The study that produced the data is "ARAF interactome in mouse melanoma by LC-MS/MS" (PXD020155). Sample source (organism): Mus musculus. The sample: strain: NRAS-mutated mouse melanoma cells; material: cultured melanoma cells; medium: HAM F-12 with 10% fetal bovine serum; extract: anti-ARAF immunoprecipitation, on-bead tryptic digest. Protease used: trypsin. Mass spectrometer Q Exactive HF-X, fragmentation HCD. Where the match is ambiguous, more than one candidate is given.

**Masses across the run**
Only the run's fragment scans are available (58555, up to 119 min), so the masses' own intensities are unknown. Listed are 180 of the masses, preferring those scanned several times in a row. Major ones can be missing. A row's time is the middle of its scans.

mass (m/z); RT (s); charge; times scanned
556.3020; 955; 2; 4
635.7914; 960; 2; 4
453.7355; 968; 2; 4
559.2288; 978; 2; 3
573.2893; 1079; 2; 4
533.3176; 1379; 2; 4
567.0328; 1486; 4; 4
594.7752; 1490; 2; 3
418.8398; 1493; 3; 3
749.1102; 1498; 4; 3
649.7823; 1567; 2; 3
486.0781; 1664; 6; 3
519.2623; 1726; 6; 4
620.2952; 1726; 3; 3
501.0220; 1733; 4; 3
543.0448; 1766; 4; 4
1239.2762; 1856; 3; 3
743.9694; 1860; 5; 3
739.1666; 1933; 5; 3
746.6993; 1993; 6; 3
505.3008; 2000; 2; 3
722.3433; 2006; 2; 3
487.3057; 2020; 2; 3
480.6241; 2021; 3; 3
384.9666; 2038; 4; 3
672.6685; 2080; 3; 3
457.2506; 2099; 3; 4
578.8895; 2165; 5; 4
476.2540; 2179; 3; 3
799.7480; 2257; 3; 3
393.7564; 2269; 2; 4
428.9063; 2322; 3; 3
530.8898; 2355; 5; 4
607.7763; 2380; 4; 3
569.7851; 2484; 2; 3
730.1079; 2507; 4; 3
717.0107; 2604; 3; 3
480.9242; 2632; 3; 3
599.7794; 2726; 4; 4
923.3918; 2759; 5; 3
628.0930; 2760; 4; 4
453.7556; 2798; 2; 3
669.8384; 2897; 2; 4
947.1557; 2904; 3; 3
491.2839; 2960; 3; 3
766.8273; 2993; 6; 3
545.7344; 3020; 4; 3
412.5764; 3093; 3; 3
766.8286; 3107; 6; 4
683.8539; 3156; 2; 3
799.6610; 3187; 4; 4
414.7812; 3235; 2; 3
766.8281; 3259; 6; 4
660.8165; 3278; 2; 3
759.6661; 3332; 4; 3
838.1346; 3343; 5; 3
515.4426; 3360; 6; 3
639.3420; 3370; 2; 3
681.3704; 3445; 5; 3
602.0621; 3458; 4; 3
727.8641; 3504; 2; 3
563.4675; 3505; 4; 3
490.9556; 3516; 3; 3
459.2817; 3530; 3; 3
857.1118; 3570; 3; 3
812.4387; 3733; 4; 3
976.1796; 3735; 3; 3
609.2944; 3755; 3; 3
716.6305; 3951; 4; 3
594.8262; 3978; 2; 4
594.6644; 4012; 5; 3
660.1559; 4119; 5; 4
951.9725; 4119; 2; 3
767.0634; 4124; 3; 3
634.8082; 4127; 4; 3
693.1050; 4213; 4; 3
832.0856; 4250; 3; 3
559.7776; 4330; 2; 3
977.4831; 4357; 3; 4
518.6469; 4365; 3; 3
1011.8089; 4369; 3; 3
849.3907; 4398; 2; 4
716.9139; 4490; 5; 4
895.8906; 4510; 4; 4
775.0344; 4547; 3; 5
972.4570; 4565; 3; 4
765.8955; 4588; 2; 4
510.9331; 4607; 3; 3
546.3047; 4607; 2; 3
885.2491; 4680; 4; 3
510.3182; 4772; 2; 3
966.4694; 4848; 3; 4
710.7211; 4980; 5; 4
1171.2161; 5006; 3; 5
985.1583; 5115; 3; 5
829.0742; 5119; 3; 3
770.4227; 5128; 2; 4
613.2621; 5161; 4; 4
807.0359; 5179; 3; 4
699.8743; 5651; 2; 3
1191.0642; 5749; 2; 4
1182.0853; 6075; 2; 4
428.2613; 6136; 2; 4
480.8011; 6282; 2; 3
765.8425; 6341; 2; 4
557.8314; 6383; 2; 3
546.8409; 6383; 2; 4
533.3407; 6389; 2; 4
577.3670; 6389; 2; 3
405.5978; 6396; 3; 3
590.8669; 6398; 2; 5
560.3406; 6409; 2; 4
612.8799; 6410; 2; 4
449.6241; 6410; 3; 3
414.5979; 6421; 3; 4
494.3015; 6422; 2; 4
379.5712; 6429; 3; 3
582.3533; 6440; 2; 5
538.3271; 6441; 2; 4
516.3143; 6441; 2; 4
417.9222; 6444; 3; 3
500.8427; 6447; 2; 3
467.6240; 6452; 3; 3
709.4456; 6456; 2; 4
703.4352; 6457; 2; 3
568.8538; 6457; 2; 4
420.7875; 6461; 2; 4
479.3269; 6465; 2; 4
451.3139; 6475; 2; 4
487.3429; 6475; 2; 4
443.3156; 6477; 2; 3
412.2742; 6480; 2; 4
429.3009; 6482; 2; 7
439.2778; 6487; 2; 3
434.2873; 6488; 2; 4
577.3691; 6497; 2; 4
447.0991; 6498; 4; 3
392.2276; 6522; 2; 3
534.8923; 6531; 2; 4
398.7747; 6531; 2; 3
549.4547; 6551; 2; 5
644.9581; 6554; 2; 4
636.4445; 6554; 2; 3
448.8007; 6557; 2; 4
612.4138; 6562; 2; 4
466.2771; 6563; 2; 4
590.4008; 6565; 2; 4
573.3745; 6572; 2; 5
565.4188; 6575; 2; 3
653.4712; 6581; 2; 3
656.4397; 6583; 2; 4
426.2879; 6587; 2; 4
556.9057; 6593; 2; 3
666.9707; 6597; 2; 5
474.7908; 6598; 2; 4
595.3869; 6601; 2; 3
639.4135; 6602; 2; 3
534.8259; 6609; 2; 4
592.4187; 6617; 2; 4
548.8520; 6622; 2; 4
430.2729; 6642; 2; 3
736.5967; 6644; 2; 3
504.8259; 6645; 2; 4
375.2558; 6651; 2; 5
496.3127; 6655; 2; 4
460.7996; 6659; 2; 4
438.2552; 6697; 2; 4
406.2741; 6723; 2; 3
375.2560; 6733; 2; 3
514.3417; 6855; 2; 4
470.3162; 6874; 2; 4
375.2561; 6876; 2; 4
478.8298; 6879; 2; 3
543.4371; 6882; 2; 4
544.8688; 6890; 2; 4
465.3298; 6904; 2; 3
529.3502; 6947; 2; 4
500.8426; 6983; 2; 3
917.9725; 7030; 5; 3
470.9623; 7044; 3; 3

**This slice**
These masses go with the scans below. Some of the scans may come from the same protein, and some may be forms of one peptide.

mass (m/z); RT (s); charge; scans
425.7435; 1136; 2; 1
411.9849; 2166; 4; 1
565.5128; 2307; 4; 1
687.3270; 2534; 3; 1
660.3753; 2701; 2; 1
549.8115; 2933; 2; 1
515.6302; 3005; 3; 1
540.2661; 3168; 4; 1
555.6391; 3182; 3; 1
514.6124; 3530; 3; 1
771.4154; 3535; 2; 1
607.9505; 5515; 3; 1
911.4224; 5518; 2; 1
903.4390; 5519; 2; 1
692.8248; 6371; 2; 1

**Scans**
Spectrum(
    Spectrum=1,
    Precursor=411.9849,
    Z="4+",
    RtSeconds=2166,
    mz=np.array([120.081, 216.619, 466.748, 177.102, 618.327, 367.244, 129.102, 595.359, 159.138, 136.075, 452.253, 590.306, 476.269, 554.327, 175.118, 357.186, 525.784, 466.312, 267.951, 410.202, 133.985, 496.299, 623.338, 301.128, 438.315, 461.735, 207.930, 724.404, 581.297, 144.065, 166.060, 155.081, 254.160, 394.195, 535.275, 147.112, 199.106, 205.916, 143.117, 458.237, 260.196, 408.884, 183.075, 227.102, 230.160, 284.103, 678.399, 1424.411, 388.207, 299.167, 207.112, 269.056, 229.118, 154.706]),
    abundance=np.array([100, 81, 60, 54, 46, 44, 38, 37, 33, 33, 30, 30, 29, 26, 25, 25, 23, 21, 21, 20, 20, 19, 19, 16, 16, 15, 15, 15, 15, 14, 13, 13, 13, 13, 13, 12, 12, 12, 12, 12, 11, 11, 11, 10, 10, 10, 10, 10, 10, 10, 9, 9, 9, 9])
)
Best candidate: RPIVEFSLEDRRK (secure)
Labelled peaks: imm(F) 120.081, y1-H2O 129.102, y1 147.112, b3-H2O^2+ 175.118, y3^2+ 230.160, b2 254.160, b3 367.244, a4 438.315, y7^2+ 452.253, b4 466.312, y8^2+ 525.784, y9-H2O^2+ 581.297, y9^2+ 590.306, b5 595.359

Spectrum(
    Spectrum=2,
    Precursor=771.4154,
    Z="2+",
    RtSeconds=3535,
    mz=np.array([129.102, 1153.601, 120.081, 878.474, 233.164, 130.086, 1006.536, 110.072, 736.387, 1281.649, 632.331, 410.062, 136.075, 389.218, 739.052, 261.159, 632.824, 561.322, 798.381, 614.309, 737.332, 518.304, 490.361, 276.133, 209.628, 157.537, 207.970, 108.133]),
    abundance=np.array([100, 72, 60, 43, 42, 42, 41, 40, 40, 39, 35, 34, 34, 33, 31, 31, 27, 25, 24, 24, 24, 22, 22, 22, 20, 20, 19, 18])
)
Best candidate: IFQFQNFVNTRK (probable)
Labelled peaks: imm(F) 120.081, y1-H2O 129.102, y1-NH3 130.086, a2 233.164, b2 261.159, int FQ 276.133, b3 389.218, y4 518.304, y10-H2O^2+ 632.331, y10-NH3^2+ 632.824, y7 878.474, y8 1006.536, y9 1153.601, y10 1281.649

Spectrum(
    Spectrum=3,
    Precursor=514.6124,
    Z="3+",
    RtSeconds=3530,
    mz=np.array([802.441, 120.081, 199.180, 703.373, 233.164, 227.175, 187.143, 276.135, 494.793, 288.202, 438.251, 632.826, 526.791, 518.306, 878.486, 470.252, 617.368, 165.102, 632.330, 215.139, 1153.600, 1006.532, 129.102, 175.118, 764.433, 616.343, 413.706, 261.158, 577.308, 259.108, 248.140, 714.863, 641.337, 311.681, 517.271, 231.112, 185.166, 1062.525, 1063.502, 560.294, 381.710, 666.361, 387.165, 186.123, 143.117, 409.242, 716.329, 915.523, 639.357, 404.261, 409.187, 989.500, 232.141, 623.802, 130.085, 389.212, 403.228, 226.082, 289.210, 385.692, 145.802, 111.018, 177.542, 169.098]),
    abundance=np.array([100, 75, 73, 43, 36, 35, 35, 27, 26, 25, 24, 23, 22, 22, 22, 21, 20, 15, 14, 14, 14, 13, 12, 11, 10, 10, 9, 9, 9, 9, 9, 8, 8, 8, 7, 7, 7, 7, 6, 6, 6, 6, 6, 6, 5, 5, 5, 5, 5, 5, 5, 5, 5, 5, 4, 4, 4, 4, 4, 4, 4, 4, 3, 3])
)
The same neutral mass as scan 2, in a different charge state and at about the same time. Recurring here: that scan's b2, b3, y4, y7, y8 and y9.
Best candidate: IFQFQNFVNTRK (secure)
Labelled peaks: imm(F) 120.081, y1-H2O 129.102, y1-NH3 130.085, a2 233.164, b2 261.158, b3 389.212, y3 404.261, y4 518.306, y9^2+ 577.308, y5 617.368, y10-H2O^2+ 632.330, y10-NH3^2+ 632.826, y10^2+ 641.337, y11^2+ 714.863, y6 764.433, y7 878.486, y8-NH3 989.500, y8 1006.532, y9 1153.600

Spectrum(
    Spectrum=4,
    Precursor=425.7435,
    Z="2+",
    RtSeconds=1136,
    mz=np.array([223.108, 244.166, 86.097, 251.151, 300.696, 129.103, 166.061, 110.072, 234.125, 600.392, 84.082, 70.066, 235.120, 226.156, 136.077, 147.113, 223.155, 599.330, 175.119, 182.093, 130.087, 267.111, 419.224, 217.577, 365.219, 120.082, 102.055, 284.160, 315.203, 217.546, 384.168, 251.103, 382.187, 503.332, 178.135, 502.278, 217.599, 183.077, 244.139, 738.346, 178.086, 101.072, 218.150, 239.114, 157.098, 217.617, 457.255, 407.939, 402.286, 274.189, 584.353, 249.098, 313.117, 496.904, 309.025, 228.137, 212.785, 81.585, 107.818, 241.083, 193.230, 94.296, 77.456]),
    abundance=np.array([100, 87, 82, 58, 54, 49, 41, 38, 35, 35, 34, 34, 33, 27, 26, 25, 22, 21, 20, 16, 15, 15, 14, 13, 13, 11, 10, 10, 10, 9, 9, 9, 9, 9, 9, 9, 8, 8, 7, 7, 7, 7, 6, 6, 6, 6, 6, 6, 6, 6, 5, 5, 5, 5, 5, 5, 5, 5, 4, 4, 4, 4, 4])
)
Best candidate: SYPTKVR (secure)
Labelled peaks: imm(P) 70.066, imm(K-NH3) 84.082, imm(Y) 136.077, y1 175.119, a2 223.108, b2 251.103, y2 274.189, y5^2+ 300.696, y3 402.286, y4 503.332, y5 600.392

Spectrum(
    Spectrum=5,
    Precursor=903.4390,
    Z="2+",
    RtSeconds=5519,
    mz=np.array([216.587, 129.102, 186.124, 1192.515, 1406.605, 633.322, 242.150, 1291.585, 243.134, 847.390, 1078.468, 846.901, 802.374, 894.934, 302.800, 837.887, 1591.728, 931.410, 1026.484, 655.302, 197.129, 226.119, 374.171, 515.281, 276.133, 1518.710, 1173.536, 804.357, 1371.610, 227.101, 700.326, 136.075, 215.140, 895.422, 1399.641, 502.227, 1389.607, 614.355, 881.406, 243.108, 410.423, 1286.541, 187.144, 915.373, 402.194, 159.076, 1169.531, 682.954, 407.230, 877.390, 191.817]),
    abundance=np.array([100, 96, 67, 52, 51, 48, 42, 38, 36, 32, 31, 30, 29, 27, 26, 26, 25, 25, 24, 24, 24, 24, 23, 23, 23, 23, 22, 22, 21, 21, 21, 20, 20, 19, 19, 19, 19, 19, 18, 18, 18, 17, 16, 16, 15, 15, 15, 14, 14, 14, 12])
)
Best candidate: LTGKDVNFEFPEFQL and a sodium ion in place of a proton (+21.982 Da), position not fixed by the fragments (probable)
Labelled peaks: int TG 159.076, int GK 186.124, a2 187.144, b2-H2O 197.129, b2 215.140, int PE 227.101, y2-H2O 242.150, y2-NH3 243.134, int FQ 276.133, int FPE 374.171, int TGKD 402.194, y3 407.230, int PEFQ 502.227, b5 515.281, b6 614.355, y5 633.322, b12^2+ 700.326, b14^2+ 837.887, y14^2+ 846.901, prec-NH3^2+ 894.934, y7 931.410, b9 1026.484, y8 1078.468, b10 1173.536, y9 1192.515, y10 1291.585, y11-NH3 1389.607, b12 1399.641, y11 1406.605, y13 1591.728

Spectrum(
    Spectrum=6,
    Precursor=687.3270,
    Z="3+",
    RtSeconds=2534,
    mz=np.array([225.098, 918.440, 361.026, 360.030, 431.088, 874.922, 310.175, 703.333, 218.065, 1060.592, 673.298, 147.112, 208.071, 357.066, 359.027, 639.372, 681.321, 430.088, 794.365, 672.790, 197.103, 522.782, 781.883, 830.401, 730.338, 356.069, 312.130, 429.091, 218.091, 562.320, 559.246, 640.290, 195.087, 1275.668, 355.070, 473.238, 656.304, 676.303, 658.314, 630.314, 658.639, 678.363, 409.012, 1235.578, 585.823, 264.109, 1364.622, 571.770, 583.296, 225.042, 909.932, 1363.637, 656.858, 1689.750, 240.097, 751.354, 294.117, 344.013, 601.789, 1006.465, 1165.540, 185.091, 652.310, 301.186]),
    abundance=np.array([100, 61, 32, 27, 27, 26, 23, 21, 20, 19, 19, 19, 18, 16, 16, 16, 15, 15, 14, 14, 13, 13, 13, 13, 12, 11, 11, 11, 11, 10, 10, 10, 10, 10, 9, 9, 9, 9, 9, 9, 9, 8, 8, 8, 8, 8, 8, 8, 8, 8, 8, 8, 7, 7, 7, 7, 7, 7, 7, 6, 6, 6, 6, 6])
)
Best candidate: SHSGEFRQGMISAAQYYK (secure)
Labelled peaks: y1 147.112, a2 197.103, b2 225.098, b3-H2O 294.117, y2 310.175, b3 312.130, y3 473.238, b10^2+ 559.246, y17^3+ 658.314, prec-H2O^3+ 681.321, b14^2+ 730.338, y13^2+ 781.883, b15^2+ 794.365, y7 830.401, y15^2+ 874.922, y16-NH3^2+ 909.932, y16^2+ 918.440

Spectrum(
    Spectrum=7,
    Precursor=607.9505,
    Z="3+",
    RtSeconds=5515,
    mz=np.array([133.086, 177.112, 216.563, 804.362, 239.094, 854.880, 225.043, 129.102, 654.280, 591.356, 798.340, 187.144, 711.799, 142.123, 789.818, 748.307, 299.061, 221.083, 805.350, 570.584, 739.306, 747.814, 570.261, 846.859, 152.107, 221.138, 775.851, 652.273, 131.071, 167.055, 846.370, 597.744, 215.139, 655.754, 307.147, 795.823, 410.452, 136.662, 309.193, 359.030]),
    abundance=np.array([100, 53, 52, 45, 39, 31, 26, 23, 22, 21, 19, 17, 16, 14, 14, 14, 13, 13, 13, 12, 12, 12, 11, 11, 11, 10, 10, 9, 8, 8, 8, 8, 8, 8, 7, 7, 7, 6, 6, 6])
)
Best candidate: none found

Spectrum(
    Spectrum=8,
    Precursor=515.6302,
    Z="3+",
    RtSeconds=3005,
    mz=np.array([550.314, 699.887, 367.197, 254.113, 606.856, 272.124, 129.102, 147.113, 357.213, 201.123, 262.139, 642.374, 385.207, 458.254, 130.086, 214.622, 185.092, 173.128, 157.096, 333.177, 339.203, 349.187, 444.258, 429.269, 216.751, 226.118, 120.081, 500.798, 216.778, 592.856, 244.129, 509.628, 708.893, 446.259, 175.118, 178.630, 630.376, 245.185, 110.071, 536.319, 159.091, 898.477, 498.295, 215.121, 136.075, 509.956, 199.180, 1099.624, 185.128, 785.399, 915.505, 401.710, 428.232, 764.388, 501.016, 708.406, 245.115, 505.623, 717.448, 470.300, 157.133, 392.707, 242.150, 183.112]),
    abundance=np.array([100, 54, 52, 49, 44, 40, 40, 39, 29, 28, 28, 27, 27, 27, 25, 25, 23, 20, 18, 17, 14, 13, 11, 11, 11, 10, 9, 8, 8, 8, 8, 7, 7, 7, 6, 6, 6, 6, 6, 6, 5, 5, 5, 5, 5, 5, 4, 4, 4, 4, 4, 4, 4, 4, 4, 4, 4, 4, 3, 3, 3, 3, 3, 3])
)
Best candidate: RRDISSSLIALADK (secure)
Labelled peaks: y1-H2O 129.102, y1-NH3 130.086, y1 147.113, int IA-CO 157.133, int IS-CO 173.128, int IS-H2O 183.112, int IA 185.128, int IS 201.123, b3^2+ 214.622, y4-NH3^2+ 215.121, y2-H2O 244.129, y2-NH3 245.115, y2 262.139, y3 333.177, b6-H2O^2+ 349.187, b7-H2O^2+ 392.707, b7^2+ 401.710, b3 428.232, y4 446.259, b8^2+ 458.254, prec-H2O^3+ 509.628, prec-NH3^3+ 509.956, b10^2+ 550.314, b11^2+ 606.856, y6 630.376, b12^2+ 642.374, b13^2+ 699.887, b7-NH3 785.399, b8-NH3 898.477, b8 915.505, b10 1099.624

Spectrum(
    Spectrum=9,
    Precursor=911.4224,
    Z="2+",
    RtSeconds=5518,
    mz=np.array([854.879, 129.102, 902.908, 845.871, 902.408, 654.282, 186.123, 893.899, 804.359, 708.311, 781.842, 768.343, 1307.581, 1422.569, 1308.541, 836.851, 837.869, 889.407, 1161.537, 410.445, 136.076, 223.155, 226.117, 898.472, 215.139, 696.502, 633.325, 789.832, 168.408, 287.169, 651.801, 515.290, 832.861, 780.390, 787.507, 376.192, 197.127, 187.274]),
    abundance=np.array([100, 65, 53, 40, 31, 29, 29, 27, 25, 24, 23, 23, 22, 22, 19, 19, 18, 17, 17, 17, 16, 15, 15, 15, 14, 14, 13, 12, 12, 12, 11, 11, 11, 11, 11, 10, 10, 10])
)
Against scan 5, this peptide measures about 15.97 Da heavier. Recurring here: scan 5's b2, b5 and y5. Moved by the same mass, divided by the ion's charge: scan 5's b12^2+ to 708.311, b14^2+ to 845.871, y11 to 1422.569, y14^2+ to 854.879.
Best candidate: LTGKDVNFEFPEFQL with a calcium ion in place of two protons (+37.947 Da); the site is not settled (probable)
Labelled peaks: int GK 186.123, b2-H2O 197.127, b2 215.139, int TGK 287.169, b5 515.290, y5 633.325, b12^2+ 708.311, y6 780.390, b13^2+ 781.842, y13^2+ 804.359, b14^2+ 845.871, y14^2+ 854.879, prec-H2O^2+ 902.408, prec-NH3^2+ 902.908, y10 1307.581, y11 1422.569

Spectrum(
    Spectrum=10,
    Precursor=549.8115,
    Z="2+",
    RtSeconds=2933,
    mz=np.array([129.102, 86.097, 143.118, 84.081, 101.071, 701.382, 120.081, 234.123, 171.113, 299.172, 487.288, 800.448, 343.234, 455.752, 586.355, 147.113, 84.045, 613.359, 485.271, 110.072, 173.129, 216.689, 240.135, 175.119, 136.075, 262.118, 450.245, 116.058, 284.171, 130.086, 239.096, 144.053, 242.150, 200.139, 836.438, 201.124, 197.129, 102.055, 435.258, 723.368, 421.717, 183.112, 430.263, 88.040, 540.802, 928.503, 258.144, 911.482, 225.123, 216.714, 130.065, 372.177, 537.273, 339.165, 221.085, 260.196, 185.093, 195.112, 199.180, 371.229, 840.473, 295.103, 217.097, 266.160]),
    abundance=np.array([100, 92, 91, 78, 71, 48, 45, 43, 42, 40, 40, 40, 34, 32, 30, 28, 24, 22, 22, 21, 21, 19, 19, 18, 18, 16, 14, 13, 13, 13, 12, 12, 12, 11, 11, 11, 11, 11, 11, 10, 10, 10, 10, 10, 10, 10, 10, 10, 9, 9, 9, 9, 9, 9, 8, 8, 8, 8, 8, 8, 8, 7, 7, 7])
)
Best candidate: GLQVDVGSPVK (secure)
Labelled peaks: imm(Q-NH3) 84.045, imm(K-NH3) 84.081, imm(L/I) 86.097, imm(D) 88.040, imm(Q) 101.071, y1-H2O 129.102, y1-NH3 130.086, a2 143.118, y1 147.113, b2 171.113, b3 299.172, y3 343.234, y4 430.263, y9-H2O^2+ 455.752, y5 487.288, prec-H2O^2+ 540.802, y6 586.355, y7 701.382, y8 800.448, y9-NH3 911.482, y9 928.503

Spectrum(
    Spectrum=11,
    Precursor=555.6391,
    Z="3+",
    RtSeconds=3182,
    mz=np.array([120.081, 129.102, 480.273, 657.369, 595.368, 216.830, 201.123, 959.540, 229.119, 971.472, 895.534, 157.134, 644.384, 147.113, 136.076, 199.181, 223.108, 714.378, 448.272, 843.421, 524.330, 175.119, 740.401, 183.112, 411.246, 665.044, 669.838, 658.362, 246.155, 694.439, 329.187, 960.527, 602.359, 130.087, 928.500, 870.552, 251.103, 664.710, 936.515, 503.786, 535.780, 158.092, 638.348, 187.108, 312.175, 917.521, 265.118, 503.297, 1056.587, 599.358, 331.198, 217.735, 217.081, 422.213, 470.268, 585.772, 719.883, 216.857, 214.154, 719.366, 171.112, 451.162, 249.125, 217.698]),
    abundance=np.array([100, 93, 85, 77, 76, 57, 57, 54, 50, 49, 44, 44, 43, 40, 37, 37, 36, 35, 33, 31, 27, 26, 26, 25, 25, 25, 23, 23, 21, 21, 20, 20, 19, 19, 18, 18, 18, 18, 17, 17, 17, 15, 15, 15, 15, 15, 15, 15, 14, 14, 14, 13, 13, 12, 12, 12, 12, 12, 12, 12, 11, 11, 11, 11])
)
Best candidate: DLRLTDEQVALVHR (secure)
Labelled peaks: y1-NH3 158.092, y1 175.119, a2 201.123, b2 229.119, y2 312.175, y3 411.246, b7^2+ 422.213, y4 524.330, b9^2+ 535.780, y5 595.368, b5 599.358, y6 694.439, b6 714.378, b7 843.421, b8 971.472

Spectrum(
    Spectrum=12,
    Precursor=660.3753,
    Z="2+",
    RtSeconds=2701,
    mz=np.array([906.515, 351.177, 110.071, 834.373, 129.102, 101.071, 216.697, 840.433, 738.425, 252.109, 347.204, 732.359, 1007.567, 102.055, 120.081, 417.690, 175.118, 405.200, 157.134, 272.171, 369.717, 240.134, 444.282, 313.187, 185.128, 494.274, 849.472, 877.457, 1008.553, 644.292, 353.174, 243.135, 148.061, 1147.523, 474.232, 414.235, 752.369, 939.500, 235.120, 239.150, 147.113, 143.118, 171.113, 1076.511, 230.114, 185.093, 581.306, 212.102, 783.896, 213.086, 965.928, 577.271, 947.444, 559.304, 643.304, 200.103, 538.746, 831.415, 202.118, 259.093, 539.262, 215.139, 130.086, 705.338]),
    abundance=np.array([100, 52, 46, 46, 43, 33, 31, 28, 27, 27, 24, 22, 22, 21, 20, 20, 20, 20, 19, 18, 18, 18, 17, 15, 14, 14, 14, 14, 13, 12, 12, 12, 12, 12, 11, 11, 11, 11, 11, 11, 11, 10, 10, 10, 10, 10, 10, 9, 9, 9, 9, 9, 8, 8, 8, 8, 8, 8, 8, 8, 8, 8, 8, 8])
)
Best candidate: ALQTPAPQQIPR (secure)
Labelled peaks: imm(Q) 101.071, a2 157.134, y1 175.118, b2 185.128, y2 272.171, b3 313.187, y6^2+ 369.717, b4 414.235, y10-H2O^2+ 559.304, y6 738.425, y8 906.515, y9 1007.567
Further peaks fit a co-eluting peptide: NHVPEQELEAVAQQKEE, charge 3, m/z 659.99; its peaks: y1 148.061, b2 252.109, b3 351.177, y3 405.200, b5 577.271, y7 831.415, b7 834.373

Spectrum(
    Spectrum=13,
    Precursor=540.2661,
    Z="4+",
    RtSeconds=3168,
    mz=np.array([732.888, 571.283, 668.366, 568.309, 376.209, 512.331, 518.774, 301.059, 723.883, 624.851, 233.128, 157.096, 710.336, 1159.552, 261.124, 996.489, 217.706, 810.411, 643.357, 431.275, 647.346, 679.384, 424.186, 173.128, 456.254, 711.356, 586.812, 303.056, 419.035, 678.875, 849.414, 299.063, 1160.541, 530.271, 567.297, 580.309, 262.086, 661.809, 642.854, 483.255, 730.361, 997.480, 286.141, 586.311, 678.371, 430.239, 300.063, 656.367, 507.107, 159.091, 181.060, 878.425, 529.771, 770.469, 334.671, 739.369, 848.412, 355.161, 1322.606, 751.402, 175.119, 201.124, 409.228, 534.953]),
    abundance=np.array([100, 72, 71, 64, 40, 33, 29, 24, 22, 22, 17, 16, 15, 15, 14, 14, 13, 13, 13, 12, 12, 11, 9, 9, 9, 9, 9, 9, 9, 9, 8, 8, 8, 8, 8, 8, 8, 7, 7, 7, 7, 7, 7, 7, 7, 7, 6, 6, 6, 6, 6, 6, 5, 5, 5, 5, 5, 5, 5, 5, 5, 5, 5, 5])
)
Best candidate: REGIDPAPYYWYTDQRK (secure)
Labelled peaks: imm(W) 159.091, b5^2+ 286.141, b6^2+ 334.671, int PYY 424.186, y3 431.275, b4 456.254, b5 571.283, y5 647.346, y9^2+ 661.809, y10^2+ 710.336, b7 739.369, y6 810.411, y7 996.489, y8 1159.552, y9 1322.606

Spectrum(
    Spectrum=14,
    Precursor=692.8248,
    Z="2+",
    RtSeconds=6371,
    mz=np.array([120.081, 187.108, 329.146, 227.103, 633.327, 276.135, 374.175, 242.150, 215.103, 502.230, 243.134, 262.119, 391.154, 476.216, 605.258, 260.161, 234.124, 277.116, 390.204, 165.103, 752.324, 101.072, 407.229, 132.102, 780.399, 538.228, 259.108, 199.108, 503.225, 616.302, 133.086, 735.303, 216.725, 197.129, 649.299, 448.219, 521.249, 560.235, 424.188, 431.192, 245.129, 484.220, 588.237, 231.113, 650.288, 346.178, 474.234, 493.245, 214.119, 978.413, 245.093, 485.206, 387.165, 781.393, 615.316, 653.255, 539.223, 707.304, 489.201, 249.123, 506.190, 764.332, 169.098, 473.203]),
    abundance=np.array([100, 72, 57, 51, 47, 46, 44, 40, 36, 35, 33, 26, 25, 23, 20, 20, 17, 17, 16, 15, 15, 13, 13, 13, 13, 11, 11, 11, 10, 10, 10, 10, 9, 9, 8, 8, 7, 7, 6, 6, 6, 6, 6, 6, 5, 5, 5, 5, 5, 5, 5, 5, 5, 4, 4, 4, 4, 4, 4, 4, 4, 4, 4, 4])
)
Against scan 5, the neutral mass is about 421.23 Da lighter. The peaks in common include scan 5's y3 and y5. Shifted by that mass: scan 5's b9 to 605.258 (b5 here), b10 to 752.324 (b6 here).
Best candidate: DVNFEFPEFQL (secure)
Labelled peaks: imm(Q) 101.072, imm(F) 120.081, y1 132.102, a2 187.108, int PE-CO 199.108, int VN 214.119, b2 215.103, int PE 227.103, int NF-CO 234.124, y2-H2O 242.150, y2-NH3 243.134, int FP 245.129, y2 260.161, int NF 262.119, int FQ 276.135, b3 329.146, int EFP 374.175, y3-NH3 390.204, y3 407.229, int FEF 424.188, a4 448.219, b4 476.216, int PEFQ 502.230, int NFEF 538.228, b5-NH3 588.237, b5 605.258, y5-H2O 615.316, y5-NH3 616.302, y5 633.327, b6-NH3 735.303, b6 752.324, y6 780.399

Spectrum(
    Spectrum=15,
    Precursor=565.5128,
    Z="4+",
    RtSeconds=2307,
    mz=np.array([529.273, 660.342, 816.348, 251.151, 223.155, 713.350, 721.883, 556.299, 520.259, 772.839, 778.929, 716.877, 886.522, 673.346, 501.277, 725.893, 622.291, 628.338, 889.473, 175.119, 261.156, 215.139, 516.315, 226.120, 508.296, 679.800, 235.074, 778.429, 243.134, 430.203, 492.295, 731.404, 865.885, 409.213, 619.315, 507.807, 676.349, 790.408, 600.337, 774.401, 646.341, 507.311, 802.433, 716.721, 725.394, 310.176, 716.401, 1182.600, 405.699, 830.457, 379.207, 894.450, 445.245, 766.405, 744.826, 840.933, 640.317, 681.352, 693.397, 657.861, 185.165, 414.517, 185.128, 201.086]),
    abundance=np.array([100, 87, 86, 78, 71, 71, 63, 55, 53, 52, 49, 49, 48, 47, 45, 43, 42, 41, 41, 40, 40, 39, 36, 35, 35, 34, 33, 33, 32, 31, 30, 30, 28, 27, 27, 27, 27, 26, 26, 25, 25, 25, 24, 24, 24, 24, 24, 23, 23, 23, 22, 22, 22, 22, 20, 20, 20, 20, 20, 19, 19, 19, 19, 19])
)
Best candidate: RSEGVVSGEDYEEVDRYNR (probable)
Labelled peaks: y1 175.119, b4 430.203, a5 501.277, b5 529.273, y9^2+ 622.291, b6 628.338, y10^2+ 679.800, y12^2+ 772.839, y13^2+ 816.348, y14^2+ 865.885

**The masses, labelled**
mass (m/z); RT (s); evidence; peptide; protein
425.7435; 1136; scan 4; SYPTKVR; Mta1
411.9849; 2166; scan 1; RPIVEFSLEDRRK; Rbm28
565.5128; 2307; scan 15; RSEGVVSGEDYEEVDRYNR; Znf598
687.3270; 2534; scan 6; SHSGEFRQGMISAAQYYK; Znf598
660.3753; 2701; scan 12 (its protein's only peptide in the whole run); ALQTPAPQQIPR; Eif4g3 (rests on one peptide)
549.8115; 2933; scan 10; GLQVDVGSPVK; Cyld
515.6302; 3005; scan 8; RRDISSSLIALADK; Mta1
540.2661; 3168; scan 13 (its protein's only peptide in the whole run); REGIDPAPYYWYTDQRK; Nars1 (rests on one peptide)
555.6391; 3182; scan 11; DLRLTDEQVALVHR; Bop1
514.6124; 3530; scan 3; IFQFQNFVNTRK; Tsr1
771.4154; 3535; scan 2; IFQFQNFVNTRK; Tsr1
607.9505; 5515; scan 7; unknown; -
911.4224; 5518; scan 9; LTGKDVNFEFPEFQL + a calcium ion in place of two protons (+37.947 Da) (site open); Rps7
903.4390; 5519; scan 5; LTGKDVNFEFPEFQL with a sodium ion in place of a proton (+21.982 Da); the site is not settled; Rps7
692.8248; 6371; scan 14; DVNFEFPEFQL; Rps7

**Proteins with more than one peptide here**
- Scans 4 and 8: 2 peptides of Metastasis-associated protein MTA1 (Mta1, Q8K4B0). These scans cover residues 48-61 and 627-633 of its 715 residues.
- Scans 5, 9 and 14: 2 peptides of Small ribosomal subunit protein eS7 (Rps7, P62082). These scans cover residues 180-194 of its 194 residues.
- Scans 6 and 15: 2 peptides of E3 ubiquitin-protein ligase ZNF598 (Znf598, Q80YR4). These scans cover residues 294-312 and 784-801 of its 908 residues.